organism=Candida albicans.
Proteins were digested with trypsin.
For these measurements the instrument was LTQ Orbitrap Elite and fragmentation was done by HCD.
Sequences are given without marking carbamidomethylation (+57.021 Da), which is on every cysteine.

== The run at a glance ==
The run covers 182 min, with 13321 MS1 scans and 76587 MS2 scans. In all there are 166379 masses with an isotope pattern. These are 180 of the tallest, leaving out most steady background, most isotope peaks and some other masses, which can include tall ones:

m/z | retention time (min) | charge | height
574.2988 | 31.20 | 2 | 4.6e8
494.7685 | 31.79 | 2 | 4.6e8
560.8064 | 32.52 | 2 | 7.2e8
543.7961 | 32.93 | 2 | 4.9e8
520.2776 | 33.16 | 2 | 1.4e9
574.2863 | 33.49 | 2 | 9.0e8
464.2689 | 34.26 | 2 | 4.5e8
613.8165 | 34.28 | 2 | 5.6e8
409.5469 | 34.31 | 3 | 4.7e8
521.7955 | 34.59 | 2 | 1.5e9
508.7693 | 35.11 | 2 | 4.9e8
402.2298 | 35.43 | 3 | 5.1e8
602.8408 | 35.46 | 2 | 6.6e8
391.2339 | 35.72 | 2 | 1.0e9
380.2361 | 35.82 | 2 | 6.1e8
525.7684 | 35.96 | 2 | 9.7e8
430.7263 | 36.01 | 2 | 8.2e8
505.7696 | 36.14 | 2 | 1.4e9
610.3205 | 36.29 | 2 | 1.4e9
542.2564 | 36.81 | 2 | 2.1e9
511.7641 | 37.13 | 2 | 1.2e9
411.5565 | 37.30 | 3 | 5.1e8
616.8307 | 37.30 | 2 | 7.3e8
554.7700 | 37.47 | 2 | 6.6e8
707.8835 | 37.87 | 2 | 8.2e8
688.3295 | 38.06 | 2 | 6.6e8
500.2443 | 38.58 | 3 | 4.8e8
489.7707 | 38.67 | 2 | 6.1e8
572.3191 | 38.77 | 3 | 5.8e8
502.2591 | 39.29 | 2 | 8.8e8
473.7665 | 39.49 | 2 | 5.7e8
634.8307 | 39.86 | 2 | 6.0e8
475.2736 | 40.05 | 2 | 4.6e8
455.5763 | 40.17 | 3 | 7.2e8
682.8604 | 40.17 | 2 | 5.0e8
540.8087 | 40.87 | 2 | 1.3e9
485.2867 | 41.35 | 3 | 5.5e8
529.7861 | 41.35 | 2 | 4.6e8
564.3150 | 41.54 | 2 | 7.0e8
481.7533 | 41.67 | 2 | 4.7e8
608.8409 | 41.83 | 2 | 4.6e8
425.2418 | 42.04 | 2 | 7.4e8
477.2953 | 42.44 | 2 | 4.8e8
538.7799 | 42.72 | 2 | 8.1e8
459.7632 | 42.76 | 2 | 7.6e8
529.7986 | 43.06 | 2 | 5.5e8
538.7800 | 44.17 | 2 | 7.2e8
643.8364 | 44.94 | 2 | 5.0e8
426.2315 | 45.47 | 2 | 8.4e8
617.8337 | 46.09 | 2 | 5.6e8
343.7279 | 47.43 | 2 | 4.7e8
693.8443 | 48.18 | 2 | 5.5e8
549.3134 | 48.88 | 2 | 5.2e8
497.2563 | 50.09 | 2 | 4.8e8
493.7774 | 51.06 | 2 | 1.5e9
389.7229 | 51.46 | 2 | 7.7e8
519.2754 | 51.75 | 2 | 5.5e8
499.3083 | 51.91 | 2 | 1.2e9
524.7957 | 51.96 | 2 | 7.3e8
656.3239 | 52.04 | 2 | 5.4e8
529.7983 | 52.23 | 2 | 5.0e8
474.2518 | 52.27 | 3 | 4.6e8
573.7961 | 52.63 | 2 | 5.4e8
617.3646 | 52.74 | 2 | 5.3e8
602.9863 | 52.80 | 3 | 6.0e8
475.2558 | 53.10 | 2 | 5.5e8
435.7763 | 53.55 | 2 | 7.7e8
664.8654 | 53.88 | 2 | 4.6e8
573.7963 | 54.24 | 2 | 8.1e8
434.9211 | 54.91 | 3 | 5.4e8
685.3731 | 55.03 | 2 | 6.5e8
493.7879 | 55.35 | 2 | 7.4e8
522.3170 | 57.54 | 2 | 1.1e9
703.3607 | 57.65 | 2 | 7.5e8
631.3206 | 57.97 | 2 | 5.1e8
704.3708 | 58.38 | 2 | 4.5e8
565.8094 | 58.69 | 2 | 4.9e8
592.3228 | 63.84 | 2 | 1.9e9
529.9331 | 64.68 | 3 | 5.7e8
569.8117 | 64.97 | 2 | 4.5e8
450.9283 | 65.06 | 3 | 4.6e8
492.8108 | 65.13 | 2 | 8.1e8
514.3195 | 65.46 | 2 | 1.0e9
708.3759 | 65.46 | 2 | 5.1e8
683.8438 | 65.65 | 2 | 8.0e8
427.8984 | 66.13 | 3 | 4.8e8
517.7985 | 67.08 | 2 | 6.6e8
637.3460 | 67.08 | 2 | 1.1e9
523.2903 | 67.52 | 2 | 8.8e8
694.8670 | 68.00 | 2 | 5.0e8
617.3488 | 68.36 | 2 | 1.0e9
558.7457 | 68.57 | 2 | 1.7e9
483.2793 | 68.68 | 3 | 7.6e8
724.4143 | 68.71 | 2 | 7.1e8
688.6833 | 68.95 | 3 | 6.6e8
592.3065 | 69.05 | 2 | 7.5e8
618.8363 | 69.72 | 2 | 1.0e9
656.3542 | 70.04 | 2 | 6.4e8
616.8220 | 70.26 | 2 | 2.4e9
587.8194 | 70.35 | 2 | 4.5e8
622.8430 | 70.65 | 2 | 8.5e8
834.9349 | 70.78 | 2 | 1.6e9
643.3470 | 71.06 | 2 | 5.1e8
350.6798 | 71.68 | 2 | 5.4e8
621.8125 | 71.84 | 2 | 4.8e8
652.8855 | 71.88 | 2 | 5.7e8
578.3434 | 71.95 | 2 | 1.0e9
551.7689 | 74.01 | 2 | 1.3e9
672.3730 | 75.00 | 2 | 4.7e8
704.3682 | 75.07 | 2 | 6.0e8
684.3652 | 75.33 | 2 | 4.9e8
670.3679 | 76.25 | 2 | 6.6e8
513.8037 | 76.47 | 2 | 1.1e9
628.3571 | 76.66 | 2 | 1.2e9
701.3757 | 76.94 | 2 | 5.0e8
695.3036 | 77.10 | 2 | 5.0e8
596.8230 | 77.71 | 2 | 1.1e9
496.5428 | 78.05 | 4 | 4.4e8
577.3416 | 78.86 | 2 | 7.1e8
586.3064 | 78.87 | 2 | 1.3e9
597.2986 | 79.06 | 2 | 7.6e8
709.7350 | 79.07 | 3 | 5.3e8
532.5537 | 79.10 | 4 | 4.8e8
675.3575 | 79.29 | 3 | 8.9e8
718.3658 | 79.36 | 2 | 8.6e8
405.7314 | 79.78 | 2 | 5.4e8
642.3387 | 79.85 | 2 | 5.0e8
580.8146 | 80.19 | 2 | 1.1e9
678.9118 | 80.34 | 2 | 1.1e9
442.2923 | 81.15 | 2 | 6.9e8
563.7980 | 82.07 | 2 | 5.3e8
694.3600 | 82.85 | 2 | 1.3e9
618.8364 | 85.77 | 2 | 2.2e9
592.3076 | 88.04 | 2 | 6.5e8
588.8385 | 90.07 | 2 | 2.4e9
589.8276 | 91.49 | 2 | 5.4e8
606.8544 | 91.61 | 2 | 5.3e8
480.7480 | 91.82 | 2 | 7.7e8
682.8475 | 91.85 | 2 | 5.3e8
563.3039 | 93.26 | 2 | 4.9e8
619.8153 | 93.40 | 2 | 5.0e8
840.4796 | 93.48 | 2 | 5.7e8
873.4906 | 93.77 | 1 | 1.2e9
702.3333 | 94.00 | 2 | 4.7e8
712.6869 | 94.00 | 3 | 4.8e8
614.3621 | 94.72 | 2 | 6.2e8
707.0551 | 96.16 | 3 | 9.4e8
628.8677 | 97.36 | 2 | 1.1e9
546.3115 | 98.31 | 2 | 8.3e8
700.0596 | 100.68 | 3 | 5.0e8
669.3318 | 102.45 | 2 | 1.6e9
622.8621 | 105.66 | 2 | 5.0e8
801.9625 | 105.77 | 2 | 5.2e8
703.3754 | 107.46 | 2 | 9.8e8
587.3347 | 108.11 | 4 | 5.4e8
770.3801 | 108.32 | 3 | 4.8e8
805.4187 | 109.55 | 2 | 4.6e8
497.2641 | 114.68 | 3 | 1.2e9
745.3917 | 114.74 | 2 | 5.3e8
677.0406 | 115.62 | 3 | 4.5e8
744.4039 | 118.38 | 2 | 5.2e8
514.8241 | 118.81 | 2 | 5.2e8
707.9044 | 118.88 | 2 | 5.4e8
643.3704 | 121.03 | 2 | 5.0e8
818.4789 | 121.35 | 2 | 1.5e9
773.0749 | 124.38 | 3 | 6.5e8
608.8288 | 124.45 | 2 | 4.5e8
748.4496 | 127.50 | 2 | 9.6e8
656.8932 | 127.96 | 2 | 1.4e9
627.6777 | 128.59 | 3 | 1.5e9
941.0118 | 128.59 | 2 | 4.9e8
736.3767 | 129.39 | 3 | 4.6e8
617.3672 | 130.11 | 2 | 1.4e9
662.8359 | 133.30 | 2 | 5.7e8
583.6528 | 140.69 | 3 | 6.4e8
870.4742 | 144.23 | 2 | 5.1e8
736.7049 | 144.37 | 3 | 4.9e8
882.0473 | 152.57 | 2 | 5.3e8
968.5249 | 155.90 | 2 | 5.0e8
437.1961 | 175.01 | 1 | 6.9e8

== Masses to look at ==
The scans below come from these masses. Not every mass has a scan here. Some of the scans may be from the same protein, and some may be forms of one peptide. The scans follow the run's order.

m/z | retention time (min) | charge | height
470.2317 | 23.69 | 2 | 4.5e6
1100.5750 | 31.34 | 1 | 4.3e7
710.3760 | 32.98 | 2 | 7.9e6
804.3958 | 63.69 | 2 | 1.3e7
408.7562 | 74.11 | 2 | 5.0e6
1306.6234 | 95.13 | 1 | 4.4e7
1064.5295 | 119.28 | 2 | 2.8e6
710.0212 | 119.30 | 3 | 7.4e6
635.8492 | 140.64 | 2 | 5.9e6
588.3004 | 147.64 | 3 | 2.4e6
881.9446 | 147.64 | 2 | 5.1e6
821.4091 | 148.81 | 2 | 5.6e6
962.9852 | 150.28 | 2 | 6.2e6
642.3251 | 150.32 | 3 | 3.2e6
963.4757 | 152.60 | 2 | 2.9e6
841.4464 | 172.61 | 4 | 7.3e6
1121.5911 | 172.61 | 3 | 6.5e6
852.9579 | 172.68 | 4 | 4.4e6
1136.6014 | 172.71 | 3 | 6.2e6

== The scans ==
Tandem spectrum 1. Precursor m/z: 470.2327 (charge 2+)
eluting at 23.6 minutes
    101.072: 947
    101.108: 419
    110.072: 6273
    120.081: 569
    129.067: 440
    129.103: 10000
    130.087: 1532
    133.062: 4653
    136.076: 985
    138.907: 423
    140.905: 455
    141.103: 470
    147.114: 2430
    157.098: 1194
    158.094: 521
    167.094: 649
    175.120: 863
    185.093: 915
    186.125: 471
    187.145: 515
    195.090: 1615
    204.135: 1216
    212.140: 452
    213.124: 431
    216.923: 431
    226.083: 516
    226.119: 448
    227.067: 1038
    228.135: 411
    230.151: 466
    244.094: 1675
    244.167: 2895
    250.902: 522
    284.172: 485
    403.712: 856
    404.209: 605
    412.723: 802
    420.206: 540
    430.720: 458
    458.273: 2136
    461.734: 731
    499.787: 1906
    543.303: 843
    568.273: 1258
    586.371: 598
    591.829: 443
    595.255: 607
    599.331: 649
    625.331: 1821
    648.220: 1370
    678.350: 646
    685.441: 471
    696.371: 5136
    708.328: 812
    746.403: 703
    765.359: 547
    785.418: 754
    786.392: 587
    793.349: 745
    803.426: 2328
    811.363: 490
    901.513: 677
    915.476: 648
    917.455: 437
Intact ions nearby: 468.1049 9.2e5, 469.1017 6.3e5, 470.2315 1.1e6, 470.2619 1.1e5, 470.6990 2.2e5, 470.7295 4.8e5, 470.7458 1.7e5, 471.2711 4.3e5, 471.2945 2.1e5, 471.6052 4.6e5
Proposed sequence: unassigned

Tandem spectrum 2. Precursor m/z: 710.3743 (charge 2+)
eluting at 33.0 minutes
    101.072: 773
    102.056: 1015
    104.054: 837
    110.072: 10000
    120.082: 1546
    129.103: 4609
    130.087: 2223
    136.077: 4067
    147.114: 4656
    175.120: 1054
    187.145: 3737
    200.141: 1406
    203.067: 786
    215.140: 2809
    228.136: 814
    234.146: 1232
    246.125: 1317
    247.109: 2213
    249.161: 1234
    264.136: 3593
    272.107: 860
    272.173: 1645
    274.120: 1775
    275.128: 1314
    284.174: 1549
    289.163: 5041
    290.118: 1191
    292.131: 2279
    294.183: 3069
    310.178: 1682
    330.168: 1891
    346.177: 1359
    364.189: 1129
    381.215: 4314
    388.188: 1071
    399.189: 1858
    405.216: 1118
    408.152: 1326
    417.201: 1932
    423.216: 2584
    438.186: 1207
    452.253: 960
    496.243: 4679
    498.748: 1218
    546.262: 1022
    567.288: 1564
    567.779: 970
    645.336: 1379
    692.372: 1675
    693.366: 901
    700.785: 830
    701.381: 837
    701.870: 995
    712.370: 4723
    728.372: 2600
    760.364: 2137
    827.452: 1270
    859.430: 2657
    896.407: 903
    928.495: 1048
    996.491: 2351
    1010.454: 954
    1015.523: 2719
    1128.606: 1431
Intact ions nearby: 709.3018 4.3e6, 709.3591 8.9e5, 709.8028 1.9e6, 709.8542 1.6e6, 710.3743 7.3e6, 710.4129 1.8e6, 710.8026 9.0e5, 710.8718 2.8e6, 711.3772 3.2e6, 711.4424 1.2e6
Proposed sequence: QYISTVSASQAHK
Conf.: 0.90
From: SKI complex subunit WD repeat protein (SKI8, Q5A8I4)
Peak labels: 147.114 [y1 +K], 284.174 [y2 +H], 728.372 [y7], 928.495 [y9 +TV], 1015.523 [y10 +S], 1128.606 [y11 +I], 292.131 [b2 +QY], 405.216 [b3 +I], 692.372 [b6 +STV], 129.103 [y1-H2O], 130.087 [y1-NH3], 274.120 [b2-H2O], 388.188 [b3-NH3], 101.072 [a1], 264.136 [a2], 346.177 [YIS-H2O internal], 364.189 [YIS internal], 110.072 [imm H], 136.077 [imm Y]
Another precursor seems to contribute: VWHHVDVAADNR, 2+, precursor 709.85. Ions: 175.120 [y1], 289.163 [y2], 423.216 [b3], 645.336 [y6], 760.364 [y7], 859.430 [y8], 996.491 [y9]

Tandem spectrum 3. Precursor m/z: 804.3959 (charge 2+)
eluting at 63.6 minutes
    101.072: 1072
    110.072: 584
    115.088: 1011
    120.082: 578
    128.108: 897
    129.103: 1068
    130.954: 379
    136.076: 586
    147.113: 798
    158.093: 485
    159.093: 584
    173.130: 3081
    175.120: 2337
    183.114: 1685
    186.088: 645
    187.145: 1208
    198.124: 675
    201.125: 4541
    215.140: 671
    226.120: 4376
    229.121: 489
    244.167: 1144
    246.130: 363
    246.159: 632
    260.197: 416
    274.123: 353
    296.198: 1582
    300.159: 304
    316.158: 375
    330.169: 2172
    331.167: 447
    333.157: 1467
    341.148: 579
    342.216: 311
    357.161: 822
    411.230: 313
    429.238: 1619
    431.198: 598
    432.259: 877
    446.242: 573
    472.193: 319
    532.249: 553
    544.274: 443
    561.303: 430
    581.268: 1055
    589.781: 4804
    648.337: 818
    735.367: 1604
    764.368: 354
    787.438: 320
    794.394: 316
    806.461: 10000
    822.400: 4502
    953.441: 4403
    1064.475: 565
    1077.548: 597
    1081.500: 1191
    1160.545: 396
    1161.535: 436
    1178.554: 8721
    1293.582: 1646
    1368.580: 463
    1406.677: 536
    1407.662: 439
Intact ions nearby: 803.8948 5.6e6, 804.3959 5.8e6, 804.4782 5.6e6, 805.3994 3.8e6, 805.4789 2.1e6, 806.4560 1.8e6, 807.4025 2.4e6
Proposed sequence: VTLDPQMSSSESVAR via the M+1 peak
Conf.: 0.99
From: Importin-95 (CAALFM_C102240WA, Q59VX7)
Peak labels: 175.120 [y1 +R], 246.159 [y2 +A], 432.259 [y4 +SV], 561.303 [y5 +E], 648.337 [y6 +S], 735.367 [y7 +S], 822.400 [y8 +S], 953.441 [y9 +M], 1081.500 [y10 +Q], 1178.554 [y11 +P], 589.781 [y11^2+], 1293.582 [y12 +D], 1406.677 [y13 +L], 201.125 [b2 +VT], 429.238 [b4 +LD], 158.093 [y1-NH3], 544.274 [y5-NH3], 1064.475 [y10-NH3], 532.249 [y10-H2O^2+], 1160.545 [y11-H2O], 1161.535 [y11-NH3], 581.268 [y11-NH3^2+], 183.114 [b2-H2O], 296.198 [b3-H2O], 411.230 [b4-H2O], 173.130 [a2], 187.145 [TL-CO internal], 198.124 [PQ-CO internal], 215.140 [TL internal], 226.120 [PQ internal], 229.121 [LD internal], 330.169 [TLD internal], 341.148 [DPQ internal], 357.161 [PQM internal], 101.072 [imm Q]

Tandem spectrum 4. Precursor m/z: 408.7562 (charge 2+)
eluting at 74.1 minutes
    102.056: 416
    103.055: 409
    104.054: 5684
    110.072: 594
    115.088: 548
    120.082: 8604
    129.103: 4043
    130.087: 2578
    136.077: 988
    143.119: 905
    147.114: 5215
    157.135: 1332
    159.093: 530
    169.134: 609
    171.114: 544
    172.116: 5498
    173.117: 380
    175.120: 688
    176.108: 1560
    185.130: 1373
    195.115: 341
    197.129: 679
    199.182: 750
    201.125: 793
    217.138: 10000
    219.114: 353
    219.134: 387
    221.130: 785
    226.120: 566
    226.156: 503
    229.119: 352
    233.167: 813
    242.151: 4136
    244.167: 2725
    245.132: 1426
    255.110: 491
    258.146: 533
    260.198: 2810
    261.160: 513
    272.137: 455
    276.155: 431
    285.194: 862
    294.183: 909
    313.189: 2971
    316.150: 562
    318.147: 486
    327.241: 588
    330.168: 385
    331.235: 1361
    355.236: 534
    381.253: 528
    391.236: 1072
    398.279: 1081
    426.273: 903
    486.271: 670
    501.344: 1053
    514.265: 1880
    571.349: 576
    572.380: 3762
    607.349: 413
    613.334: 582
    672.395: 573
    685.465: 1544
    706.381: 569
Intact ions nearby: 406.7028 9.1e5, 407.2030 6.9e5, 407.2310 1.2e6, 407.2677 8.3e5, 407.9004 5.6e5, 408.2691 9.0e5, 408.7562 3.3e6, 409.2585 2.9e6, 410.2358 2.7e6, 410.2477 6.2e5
Proposed sequence: MLAGLALK
Conf.: 0.99
From: Importin-95 (CAALFM_C102240WA, Q59VX7)
Peak labels: 147.114 [y1 +K], 260.198 [y2 +L], 331.235 [y3 +A], 501.344 [y5 +GL], 572.380 [y6 +A], 685.465 [y7 +L], 245.132 [b2 +ML], 129.103 [y1-H2O], 130.087 [y1-NH3], 217.138 [a2], 242.151 [LAG internal], 313.189 [AGLA internal], 355.236 [LAGL internal], 104.054 [imm M]

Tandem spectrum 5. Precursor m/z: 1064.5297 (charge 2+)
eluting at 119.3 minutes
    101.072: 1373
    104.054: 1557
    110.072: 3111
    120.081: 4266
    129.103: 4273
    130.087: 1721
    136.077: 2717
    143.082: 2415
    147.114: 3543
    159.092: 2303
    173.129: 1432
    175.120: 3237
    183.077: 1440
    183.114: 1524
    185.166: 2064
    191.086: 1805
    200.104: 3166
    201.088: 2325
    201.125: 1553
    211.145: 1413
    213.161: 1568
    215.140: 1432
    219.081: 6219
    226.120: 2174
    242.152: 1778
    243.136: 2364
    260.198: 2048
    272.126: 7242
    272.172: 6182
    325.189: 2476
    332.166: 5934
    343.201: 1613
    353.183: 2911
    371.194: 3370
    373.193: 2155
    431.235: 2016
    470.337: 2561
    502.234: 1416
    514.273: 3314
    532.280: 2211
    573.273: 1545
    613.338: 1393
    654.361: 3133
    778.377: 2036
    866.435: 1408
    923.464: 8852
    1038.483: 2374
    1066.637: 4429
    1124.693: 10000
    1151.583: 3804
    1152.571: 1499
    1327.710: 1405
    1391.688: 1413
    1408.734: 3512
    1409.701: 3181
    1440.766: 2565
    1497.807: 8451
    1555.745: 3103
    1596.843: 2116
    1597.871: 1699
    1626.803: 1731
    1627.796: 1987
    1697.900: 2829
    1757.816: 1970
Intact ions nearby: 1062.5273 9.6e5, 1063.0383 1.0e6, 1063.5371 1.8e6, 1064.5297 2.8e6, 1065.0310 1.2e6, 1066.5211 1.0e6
Proposed sequence: EAAVMAFGSILDGPDHEQLK
Conf.: 0.99
From: Importin-95 (CAALFM_C102240WA, Q59VX7)
Peak labels: 147.114 [y1 +K], 260.198 [y2 +L], 654.361 [y5 +HEQ], 866.435 [y7 +PD], 923.464 [y8 +G], 1038.483 [y9 +D], 1151.583 [y10 +L], 1408.734 [y13 +GSI], 1626.803 [y15 +AF], 201.088 [b2 +EA], 272.126 [b3 +A], 371.194 [b4 +V], 502.234 [b5 +M], 573.273 [b6 +A], 129.103 [y1-H2O], 130.087 [y1-NH3], 1391.688 [y13-NH3], 183.077 [b2-H2O], 353.183 [b4-H2O], 343.201 [a4], 242.152 [AAV internal], 373.193 [AAVM internal], 101.072 [imm Q], 104.054 [imm M], 110.072 [imm H], 120.081 [imm F], 1627.796 [y15 iso1]

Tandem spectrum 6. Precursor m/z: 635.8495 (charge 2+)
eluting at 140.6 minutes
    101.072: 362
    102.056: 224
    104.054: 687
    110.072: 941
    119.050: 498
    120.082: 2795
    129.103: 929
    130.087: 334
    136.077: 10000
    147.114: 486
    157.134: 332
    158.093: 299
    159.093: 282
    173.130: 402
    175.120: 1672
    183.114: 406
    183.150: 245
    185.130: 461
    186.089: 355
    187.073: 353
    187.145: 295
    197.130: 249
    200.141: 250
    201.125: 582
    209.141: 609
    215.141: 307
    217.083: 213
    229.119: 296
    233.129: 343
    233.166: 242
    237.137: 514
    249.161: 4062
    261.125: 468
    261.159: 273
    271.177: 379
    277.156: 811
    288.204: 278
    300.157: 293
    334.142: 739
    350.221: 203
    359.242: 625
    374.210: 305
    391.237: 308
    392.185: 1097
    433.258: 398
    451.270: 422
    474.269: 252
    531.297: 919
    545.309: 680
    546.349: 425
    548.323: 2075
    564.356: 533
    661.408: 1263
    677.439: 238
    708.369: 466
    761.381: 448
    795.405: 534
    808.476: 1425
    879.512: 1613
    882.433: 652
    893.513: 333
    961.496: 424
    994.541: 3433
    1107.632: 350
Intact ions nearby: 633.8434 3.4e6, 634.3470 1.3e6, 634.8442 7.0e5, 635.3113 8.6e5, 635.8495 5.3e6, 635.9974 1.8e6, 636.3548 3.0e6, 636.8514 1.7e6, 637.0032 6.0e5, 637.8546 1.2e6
Proposed sequence: YLDAFLPYLR
Conf.: 0.99
From: Importin-95 (CAALFM_C102240WA, Q59VX7)
Peak labels: 175.120 [y1 +R], 288.204 [y2 +L], 451.270 [y3 +Y], 548.323 [y4 +P], 661.408 [y5 +L], 808.476 [y6 +F], 879.512 [y7 +A], 994.541 [y8 +D], 1107.632 [y9 +L], 277.156 [b2 +YL], 392.185 [b3 +D], 158.093 [y1-NH3], 271.177 [y2-NH3], 433.258 [y3-H2O], 531.297 [y4-NH3], 545.309 [y9-H2O^2+], 249.161 [a2], 187.073 [DA internal], 201.125 [LD-CO internal], 229.119 [LD internal], 233.129 [PY-CO internal], 233.166 [FL-CO internal], 261.125 [PY internal], 261.159 [FL internal], 300.157 [LDA internal], 334.142 [DAF internal], 374.210 [LPY internal], 120.082 [imm F], 136.077 [imm Y]

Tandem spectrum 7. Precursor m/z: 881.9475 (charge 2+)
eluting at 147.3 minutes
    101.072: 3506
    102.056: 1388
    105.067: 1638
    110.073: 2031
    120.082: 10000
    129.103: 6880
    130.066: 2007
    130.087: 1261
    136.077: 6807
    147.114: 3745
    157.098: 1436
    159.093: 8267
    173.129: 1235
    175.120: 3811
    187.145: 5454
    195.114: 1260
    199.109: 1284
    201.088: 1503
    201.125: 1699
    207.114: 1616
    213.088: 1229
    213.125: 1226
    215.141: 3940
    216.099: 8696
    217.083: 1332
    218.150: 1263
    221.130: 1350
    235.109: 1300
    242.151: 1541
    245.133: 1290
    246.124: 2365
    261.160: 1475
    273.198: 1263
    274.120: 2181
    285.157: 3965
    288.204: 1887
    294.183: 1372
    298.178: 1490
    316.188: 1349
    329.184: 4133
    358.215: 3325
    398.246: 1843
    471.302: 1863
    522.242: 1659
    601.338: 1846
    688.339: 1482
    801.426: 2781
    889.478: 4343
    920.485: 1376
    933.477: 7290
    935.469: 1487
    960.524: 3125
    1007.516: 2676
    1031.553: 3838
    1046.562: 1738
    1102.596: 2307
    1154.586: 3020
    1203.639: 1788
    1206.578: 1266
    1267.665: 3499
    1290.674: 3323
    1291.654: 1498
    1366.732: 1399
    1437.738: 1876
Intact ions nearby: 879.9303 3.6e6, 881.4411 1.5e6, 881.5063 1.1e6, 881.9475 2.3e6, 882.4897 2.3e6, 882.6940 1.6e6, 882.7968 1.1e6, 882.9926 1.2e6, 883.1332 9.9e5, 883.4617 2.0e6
Proposed sequence: AEWSELIPTIMENTK via the M+1 peak
Conf.: 0.55
From: Importin-95 (CAALFM_C102240WA, Q59VX7), if the peptide is right
Peak labels: 147.114 [y1 +K], 933.477 [y8], 1046.562 [y9 +I], 201.088 [b2 +AE], 129.103 [y1-H2O], 130.087 [y1-NH3], 102.056 [imm E], 159.093 [imm W]

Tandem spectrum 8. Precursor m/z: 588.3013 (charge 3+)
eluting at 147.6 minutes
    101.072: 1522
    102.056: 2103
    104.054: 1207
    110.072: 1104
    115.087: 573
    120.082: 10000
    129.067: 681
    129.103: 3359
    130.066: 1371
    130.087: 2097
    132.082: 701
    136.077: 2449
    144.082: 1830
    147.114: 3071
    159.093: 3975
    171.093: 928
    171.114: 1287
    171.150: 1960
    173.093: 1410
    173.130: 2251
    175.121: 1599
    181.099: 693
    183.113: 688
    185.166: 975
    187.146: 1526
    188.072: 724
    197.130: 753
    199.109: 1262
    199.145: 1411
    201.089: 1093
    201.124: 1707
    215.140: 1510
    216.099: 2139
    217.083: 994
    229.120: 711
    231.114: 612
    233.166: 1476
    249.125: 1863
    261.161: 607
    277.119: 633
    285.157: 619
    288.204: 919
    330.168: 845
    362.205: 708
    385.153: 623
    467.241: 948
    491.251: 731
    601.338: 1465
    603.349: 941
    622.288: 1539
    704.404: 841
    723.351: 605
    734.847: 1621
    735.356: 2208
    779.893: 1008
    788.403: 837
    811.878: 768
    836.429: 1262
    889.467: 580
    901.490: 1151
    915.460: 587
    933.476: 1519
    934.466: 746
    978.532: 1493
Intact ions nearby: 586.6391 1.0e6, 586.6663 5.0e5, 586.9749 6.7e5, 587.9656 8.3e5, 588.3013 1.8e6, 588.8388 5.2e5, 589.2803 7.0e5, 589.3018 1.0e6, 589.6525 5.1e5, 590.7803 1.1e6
Proposed sequence: AEWSELIPTIMENTK via the M+1 peak
Conf.: 0.99
From: Importin-95 (CAALFM_C102240WA, Q59VX7)
Peak labels: 147.114 [y1 +K], 362.205 [y3 +NT], 491.251 [y4 +E], 622.288 [y5 +M], 836.429 [y7 +TI], 933.476 [y8 +P], 467.241 [y8^2+], 201.089 [b2 +AE], 129.103 [y1-H2O], 130.087 [y1-NH3], 915.460 [y8-H2O], 173.093 [a2], 330.168 [SEL internal], 102.056 [imm E], 104.054 [imm M], 159.093 [imm W]

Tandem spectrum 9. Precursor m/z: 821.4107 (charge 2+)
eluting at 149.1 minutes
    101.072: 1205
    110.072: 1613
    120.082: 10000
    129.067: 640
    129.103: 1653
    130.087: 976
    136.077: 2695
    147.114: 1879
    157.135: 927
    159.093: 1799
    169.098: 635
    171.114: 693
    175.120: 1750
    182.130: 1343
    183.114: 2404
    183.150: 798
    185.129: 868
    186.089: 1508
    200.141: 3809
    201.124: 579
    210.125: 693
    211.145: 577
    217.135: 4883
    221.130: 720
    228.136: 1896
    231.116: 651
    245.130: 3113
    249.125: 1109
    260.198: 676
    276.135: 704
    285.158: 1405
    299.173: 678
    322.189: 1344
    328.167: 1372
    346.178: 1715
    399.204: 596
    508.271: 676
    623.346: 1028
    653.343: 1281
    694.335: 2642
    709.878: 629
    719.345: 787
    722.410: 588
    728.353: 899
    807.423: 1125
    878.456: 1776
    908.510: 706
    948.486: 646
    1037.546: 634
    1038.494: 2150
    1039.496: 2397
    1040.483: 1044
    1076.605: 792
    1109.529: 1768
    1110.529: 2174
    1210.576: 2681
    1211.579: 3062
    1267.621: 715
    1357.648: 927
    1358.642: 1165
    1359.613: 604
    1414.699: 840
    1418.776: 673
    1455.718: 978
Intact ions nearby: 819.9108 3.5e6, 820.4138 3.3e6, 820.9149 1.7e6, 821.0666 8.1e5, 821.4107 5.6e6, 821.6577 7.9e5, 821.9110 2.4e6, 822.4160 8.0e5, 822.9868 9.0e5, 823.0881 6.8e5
Proposed sequence: QVFTEEWVTDFIK
Conf.: 0.90
From: Importin-95 (CAALFM_C102240WA, Q59VX7)
Peak labels: 147.114 [y1 +K], 260.198 [y2 +I], 623.346 [y5 +TDF], 722.410 [y6 +V], 1037.546 [y8 +EW], 1267.621 [y10 +TE], 1414.699 [y11 +F], 228.136 [b2 +QV], 129.103 [y1-H2O], 130.087 [y1-NH3], 210.125 [b2-H2O], 101.072 [a1], 200.141 [a2], 120.082 [imm F], 159.093 [imm W]

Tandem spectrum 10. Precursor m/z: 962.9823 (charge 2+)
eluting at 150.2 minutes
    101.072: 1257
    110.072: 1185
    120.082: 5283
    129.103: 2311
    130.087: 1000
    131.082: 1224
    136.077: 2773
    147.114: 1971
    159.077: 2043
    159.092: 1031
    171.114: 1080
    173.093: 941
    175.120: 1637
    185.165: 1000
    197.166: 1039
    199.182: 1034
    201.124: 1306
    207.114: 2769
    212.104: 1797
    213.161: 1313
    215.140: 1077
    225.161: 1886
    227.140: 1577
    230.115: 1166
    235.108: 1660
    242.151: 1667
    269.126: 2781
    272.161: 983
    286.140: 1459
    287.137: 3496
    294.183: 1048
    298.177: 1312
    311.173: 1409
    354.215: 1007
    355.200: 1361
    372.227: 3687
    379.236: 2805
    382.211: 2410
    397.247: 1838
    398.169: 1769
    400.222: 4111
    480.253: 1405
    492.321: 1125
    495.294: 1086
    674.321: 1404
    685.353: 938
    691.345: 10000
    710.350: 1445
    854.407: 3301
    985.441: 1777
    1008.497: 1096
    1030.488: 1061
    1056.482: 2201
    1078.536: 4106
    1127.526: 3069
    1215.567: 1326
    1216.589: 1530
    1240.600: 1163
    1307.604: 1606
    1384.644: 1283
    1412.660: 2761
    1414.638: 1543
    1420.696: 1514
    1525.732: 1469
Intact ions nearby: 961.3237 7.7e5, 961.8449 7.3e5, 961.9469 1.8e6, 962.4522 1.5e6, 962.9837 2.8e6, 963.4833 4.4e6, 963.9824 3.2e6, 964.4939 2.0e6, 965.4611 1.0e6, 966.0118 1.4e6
Proposed sequence: SAAGLLGDIAAMYPNGEFK
Conf.: 0.99
From: Importin-95 (CAALFM_C102240WA, Q59VX7)
Peak labels: 147.114 [y1 +K], 294.183 [y2 +F], 480.253 [y4 +GE], 691.345 [y6 +PN], 854.407 [y7 +Y], 985.441 [y8 +M], 1056.482 [y9 +A], 1127.526 [y10 +A], 1240.600 [y11 +I], 1412.660 [y13 +GD], 1525.732 [y14 +L], 159.077 [b2 +SA], 230.115 [b3 +A], 287.137 [b4 +G], 400.222 [b5 +L], 685.353 [b8 +LGD], 129.103 [y1-H2O], 130.087 [y1-NH3], 674.321 [y6-NH3], 212.104 [b3-H2O], 269.126 [b4-H2O], 382.211 [b5-H2O], 495.294 [b6-H2O], 131.082 [a2], 372.227 [a5], 171.114 [GL internal], 242.151 [AGL internal], 286.140 [LGD internal], 398.169 [PNGE internal], 120.082 [imm F], 136.077 [imm Y]

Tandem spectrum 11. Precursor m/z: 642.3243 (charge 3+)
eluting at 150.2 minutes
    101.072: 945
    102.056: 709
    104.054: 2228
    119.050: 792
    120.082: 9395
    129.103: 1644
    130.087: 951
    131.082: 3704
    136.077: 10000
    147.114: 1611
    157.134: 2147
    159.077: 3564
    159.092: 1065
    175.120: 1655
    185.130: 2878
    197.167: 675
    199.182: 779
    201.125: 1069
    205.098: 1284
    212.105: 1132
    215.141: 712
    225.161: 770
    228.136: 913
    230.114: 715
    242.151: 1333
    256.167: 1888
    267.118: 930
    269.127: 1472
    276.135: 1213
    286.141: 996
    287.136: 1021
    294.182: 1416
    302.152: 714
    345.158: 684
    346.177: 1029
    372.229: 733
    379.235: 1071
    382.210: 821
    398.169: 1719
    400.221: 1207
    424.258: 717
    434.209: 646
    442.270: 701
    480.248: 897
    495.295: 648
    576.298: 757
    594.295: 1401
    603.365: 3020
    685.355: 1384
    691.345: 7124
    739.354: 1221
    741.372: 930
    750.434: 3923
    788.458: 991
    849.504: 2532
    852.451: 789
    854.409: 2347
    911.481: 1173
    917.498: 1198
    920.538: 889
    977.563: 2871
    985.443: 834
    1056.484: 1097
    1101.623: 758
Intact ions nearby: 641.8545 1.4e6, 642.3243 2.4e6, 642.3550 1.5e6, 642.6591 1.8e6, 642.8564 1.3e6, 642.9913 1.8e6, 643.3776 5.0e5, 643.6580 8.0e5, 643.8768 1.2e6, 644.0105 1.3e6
Same neutral mass as scan 10, in a different charge state and at about the same time. Shared peaks include that scan's b8, y1, y2, y4, y6, y7, y8 and y9.
Proposed sequence: SAAGLLGDIAAMYPNGEFK
Conf.: 0.99
From: Importin-95 (CAALFM_C102240WA, Q59VX7)
Peak labels: 147.114 [y1 +K], 294.182 [y2 +F], 480.248 [y4 +GE], 594.295 [y5 +N], 691.345 [y6 +P], 346.177 [y6^2+], 854.409 [y7 +Y], 985.443 [y8 +M], 1056.484 [y9 +A], 159.077 [b2 +SA], 230.114 [b3 +A], 287.136 [b4 +G], 400.221 [b5 +L], 685.355 [b8 +LGD], 129.103 [y1-H2O], 130.087 [y1-NH3], 212.105 [b3-H2O], 269.127 [b4-H2O], 382.210 [b5-H2O], 495.295 [b6-H2O], 131.082 [a2], 372.229 [a5], 157.134 [IA-CO internal], 185.130 [IA internal], 242.151 [AGL internal], 256.167 [IAA internal], 286.141 [LGD internal], 398.169 [PNGE internal], 102.056 [imm E], 104.054 [imm M], 120.082 [imm F], 136.077 [imm Y]
Another precursor seems to contribute: SAFGAVFPLFAR, 2+, precursor 641.85. Ions: 175.120 [y1], 434.209 [b5], 603.365 [y5], 750.434 [y6], 849.504 [y7], 920.538 [y8], 977.563 [y9]

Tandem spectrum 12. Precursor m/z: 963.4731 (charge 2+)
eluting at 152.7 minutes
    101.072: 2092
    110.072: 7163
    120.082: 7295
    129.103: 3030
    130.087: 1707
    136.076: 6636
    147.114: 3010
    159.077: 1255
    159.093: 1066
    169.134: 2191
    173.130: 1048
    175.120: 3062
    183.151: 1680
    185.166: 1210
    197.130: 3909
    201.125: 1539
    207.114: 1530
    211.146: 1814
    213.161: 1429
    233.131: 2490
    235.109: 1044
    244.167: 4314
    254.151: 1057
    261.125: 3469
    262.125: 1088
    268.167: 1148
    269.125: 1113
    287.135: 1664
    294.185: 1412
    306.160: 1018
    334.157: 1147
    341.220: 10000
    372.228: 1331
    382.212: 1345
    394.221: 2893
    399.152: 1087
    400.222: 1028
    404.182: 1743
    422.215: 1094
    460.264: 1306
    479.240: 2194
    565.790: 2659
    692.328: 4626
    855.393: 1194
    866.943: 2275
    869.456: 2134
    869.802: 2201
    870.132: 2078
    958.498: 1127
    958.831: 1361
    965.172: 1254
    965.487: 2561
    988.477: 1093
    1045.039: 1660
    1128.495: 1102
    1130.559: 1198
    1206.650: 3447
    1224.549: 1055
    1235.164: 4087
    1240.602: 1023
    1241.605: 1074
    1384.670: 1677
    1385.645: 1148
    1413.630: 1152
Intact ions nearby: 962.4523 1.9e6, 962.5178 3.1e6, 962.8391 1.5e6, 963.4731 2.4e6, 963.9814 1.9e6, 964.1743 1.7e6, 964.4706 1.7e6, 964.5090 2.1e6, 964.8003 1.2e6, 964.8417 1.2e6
Against scan 11, the neutral mass is about 0.98 Da heavier. Recurring here: that scan's b2, b4, b5, y1 and y2. Moved by the same mass: that scan's y6 to 692.328, y7 to 855.393.
Proposed sequence: SAAGLLGDIAAMYPN(deam)GEFK
Conf.: 0.90
From: Importin-95 (CAALFM_C102240WA, Q59VX7)
Peak labels: 147.114 [y1 +K], 294.185 [y2 +F], 692.328 [y6], 855.393 [y7 +Y], 1128.495 [y10 +AAM], 1241.605 [y11 +I], 1413.630 [y13 +GD], 159.077 [b2 +SA], 287.135 [b4 +AG], 400.222 [b5 +L], 129.103 [y1-H2O], 130.087 [y1-NH3], 1224.549 [y11-NH3], 269.125 [b4-H2O], 382.212 [b5-H2O], 372.228 [a5], 341.220 [GLLG internal], 399.152 [PN(deam)GE internal], 120.082 [imm F], 136.076 [imm Y]

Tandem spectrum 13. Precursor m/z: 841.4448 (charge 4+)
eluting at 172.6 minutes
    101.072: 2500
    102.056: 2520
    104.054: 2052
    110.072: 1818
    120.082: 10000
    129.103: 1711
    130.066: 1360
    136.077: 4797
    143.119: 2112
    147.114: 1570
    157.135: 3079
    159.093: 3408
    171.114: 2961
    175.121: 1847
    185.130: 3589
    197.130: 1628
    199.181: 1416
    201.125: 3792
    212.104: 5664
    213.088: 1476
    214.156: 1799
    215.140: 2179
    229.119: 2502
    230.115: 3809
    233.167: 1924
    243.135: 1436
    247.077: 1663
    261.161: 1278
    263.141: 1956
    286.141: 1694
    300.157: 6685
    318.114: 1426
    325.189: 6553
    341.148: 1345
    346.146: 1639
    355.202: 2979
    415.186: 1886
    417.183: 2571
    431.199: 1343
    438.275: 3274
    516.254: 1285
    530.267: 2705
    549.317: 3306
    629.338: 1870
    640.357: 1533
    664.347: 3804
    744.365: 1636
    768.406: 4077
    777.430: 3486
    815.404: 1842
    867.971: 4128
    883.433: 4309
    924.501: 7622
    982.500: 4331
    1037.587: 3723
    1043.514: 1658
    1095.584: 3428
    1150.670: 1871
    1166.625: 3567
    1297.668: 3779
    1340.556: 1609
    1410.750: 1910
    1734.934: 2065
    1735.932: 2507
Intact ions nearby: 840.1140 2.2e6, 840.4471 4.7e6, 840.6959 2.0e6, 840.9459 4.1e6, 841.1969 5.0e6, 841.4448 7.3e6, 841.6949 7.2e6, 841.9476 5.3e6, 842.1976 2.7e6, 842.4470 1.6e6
Proposed sequence: IADMVVDAIDIETQLPNLLMALVDGLQDHAK via the M+1 peak
Conf.: 0.98
From: Importin-95 (CAALFM_C102240WA, Q59VX7)
Peak labels: 147.114 [y1 +K], 768.406 [y7], 883.433 [y8 +D], 982.500 [y9 +V], 1095.584 [y10 +L], 1166.625 [y11 +A], 1297.668 [y12 +M], 1410.750 [y13 +L], 1734.934 [y16 +PNL], 867.971 [y16^2+], 185.130 [b2 +IA], 300.157 [b3 +D], 431.199 [b4 +M], 530.267 [b5 +V], 629.338 [b6 +V], 744.365 [b7 +D], 815.404 [b8 +A], 1043.514 [b10 +ID], 129.103 [y1-H2O], 201.125 [y2-NH3], 157.135 [a2], 143.119 [GL-CO internal], 171.114 [GL internal], 212.104 [PN internal], 215.140 [IE-CO internal], 229.119 [ID internal], 230.115 [TQ internal], 243.135 [IE internal], 247.077 [DM internal], 286.141 [VDA internal], 318.114 [ADM internal], 325.189 [LPN internal], 346.146 [DMV internal], 415.186 [DAID internal], 417.183 [ADMV internal], 438.275 [LPNL internal], 640.357 [PNLLMA internal], 101.072 [imm Q], 102.056 [imm E], 104.054 [imm M], 110.072 [imm H], 1735.932 [y16 iso1]

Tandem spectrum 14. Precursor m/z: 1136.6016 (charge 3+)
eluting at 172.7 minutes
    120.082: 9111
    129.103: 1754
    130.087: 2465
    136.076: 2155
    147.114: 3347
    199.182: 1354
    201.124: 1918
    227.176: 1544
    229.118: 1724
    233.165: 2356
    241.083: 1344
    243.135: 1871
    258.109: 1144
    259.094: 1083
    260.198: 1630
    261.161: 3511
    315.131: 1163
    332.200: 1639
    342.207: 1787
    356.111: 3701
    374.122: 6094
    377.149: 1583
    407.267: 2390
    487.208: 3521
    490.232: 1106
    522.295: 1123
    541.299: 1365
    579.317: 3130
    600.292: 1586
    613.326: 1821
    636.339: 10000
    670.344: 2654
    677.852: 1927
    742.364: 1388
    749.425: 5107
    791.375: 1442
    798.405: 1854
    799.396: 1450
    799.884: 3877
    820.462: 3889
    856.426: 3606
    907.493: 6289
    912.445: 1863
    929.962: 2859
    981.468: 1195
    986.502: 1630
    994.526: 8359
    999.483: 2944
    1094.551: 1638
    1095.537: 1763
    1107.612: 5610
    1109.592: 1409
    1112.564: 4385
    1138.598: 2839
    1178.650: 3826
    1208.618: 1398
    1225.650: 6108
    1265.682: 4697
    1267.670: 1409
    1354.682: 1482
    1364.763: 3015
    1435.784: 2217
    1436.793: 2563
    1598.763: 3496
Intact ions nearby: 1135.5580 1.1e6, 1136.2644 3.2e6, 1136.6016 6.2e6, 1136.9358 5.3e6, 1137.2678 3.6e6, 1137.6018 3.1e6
Proposed sequence: LLDAQEQNSLIEEDIFIAVSALSSAIGGDFIK via the M+1 peak
Conf.: 0.99
From: Importin-95 (CAALFM_C102240WA, Q59VX7)
Peak labels: 147.114 [y1 +K], 260.198 [y2 +I], 407.267 [y3 +F], 522.295 [y4 +D], 579.317 [y5 +G], 636.339 [y6 +G], 749.425 [y7 +I], 820.462 [y8 +A], 907.493 [y9 +S], 994.526 [y10 +S], 1107.612 [y11 +L], 1178.650 [y12 +A], 1265.682 [y13 +S], 1435.784 [y15 +AV], 227.176 [b2 +LL], 342.207 [b3 +D], 541.299 [b5 +AQ], 670.344 [b6 +E], 798.405 [b7 +Q], 912.445 [b8 +N], 999.483 [b9 +S], 1112.564 [b10 +L], 1225.650 [b11 +I], 1354.682 [b12 +E], 1598.763 [b14 +ED], 129.103 [y1-H2O], 130.087 [y1-NH3], 981.468 [b9-H2O], 1094.551 [b10-H2O], 1095.537 [b10-NH3], 1208.618 [b11-NH3], 199.182 [a2], 201.124 [SL internal], 229.118 [LD internal], 233.165 [IF-CO internal], 241.083 [EE-H2O internal], 243.135 [IE internal], 258.109 [QE internal], 259.094 [EE internal], 261.161 [IF internal], 315.131 [DAQ internal], 332.200 [FIA internal], 356.111 [EED-H2O internal], 374.122 [EED internal], 377.149 [GGDF internal], 487.208 [IEED internal], 120.082 [imm F], 1436.793 [y15 iso1]

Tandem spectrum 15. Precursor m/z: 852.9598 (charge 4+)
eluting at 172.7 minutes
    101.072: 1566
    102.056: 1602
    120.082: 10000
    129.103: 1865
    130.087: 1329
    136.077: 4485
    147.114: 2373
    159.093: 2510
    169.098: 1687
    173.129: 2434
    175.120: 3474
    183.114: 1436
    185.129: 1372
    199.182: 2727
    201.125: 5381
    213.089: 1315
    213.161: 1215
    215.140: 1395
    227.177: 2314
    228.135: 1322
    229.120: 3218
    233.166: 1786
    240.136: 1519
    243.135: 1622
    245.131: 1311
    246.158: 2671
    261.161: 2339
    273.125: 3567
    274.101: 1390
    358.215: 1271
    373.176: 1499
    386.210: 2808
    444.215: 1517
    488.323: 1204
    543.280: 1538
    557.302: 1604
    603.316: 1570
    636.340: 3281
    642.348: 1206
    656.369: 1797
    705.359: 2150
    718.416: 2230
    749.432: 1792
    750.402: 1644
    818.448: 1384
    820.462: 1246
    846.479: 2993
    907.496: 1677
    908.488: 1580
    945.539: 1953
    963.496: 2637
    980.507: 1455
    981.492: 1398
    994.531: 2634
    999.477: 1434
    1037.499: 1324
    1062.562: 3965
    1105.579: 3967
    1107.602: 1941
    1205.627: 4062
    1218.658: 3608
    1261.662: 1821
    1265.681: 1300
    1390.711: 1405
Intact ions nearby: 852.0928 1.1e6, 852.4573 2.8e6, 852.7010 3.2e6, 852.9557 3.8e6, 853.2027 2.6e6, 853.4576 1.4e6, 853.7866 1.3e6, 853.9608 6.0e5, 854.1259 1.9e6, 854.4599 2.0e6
Proposed sequence: LLDAQEQNSLIEEDIFIAVSALSSAIGGDFIK via the M+2 peak
Conf.: 0.90
From: Importin-95 (CAALFM_C102240WA, Q59VX7)
Peak labels: 147.114 [y1 +K], 636.340 [y6], 749.432 [y7 +I], 820.462 [y8 +A], 907.496 [y9 +S], 994.531 [y10 +S], 1107.602 [y11 +L], 1265.681 [y13 +SA], 227.177 [b2 +LL], 999.477 [b9], 129.103 [y1-H2O], 130.087 [y1-NH3], 199.182 [a2], 228.135 [IGG internal], 101.072 [imm Q], 102.056 [imm E], 120.082 [imm F]

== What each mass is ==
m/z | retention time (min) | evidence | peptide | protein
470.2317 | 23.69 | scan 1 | unlabelled | -
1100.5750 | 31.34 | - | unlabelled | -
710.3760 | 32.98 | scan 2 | QYISTVSASQAHK | SKI8
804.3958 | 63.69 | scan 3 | VTLDPQMSSSESVAR via the M+1 peak | Importin-95 (Q59VX7)
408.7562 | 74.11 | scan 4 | MLAGLALK | Importin-95 (Q59VX7)
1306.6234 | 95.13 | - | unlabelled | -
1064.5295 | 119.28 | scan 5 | EAAVMAFGSILDGPDHEQLK | Importin-95 (Q59VX7)
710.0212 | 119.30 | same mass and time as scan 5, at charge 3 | EAAVMAFGSILDGPDHEQLK | Importin-95 (Q59VX7)
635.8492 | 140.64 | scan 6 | YLDAFLPYLR | Importin-95 (Q59VX7)
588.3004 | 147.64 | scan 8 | AEWSELIPTIMENTK via the M+1 peak | Importin-95 (Q59VX7)
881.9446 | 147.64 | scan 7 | AEWSELIPTIMENTK via the M+1 peak (uncertain) | Importin-95 (Q59VX7), if the peptide is right
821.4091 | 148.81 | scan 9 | QVFTEEWVTDFIK | Importin-95 (Q59VX7)
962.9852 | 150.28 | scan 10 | SAAGLLGDIAAMYPNGEFK | Importin-95 (Q59VX7)
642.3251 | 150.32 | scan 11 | SAAGLLGDIAAMYPNGEFK | Importin-95 (Q59VX7)
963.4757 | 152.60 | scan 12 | SAAGLLGDIAAMYPN(deam)GEFK | Importin-95 (Q59VX7)
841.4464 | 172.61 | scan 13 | IADMVVDAIDIETQLPNLLMALVDGLQDHAK via the M+1 peak | Importin-95 (Q59VX7)
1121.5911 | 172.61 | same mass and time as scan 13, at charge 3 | IADMVVDAIDIETQLPNLLMALVDGLQDHAK via the M+1 peak | Importin-95 (Q59VX7)
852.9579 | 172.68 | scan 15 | LLDAQEQNSLIEEDIFIAVSALSSAIGGDFIK via the M+2 peak | Importin-95 (Q59VX7)
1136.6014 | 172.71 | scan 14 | LLDAQEQNSLIEEDIFIAVSALSSAIGGDFIK via the M+1 peak | Importin-95 (Q59VX7)

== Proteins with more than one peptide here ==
- Scans 3, 4, 5, 6, 8, 9, 10, 11, 12, 13, 14 and 15: 9 peptides of Importin-95 (CAALFM_C102240WA, Q59VX7). These scans cover residues 56-63, 126-140, 392-411, 443-473, 614-655 and 796-842 of its 875 residues. Scan 7 may belong here too.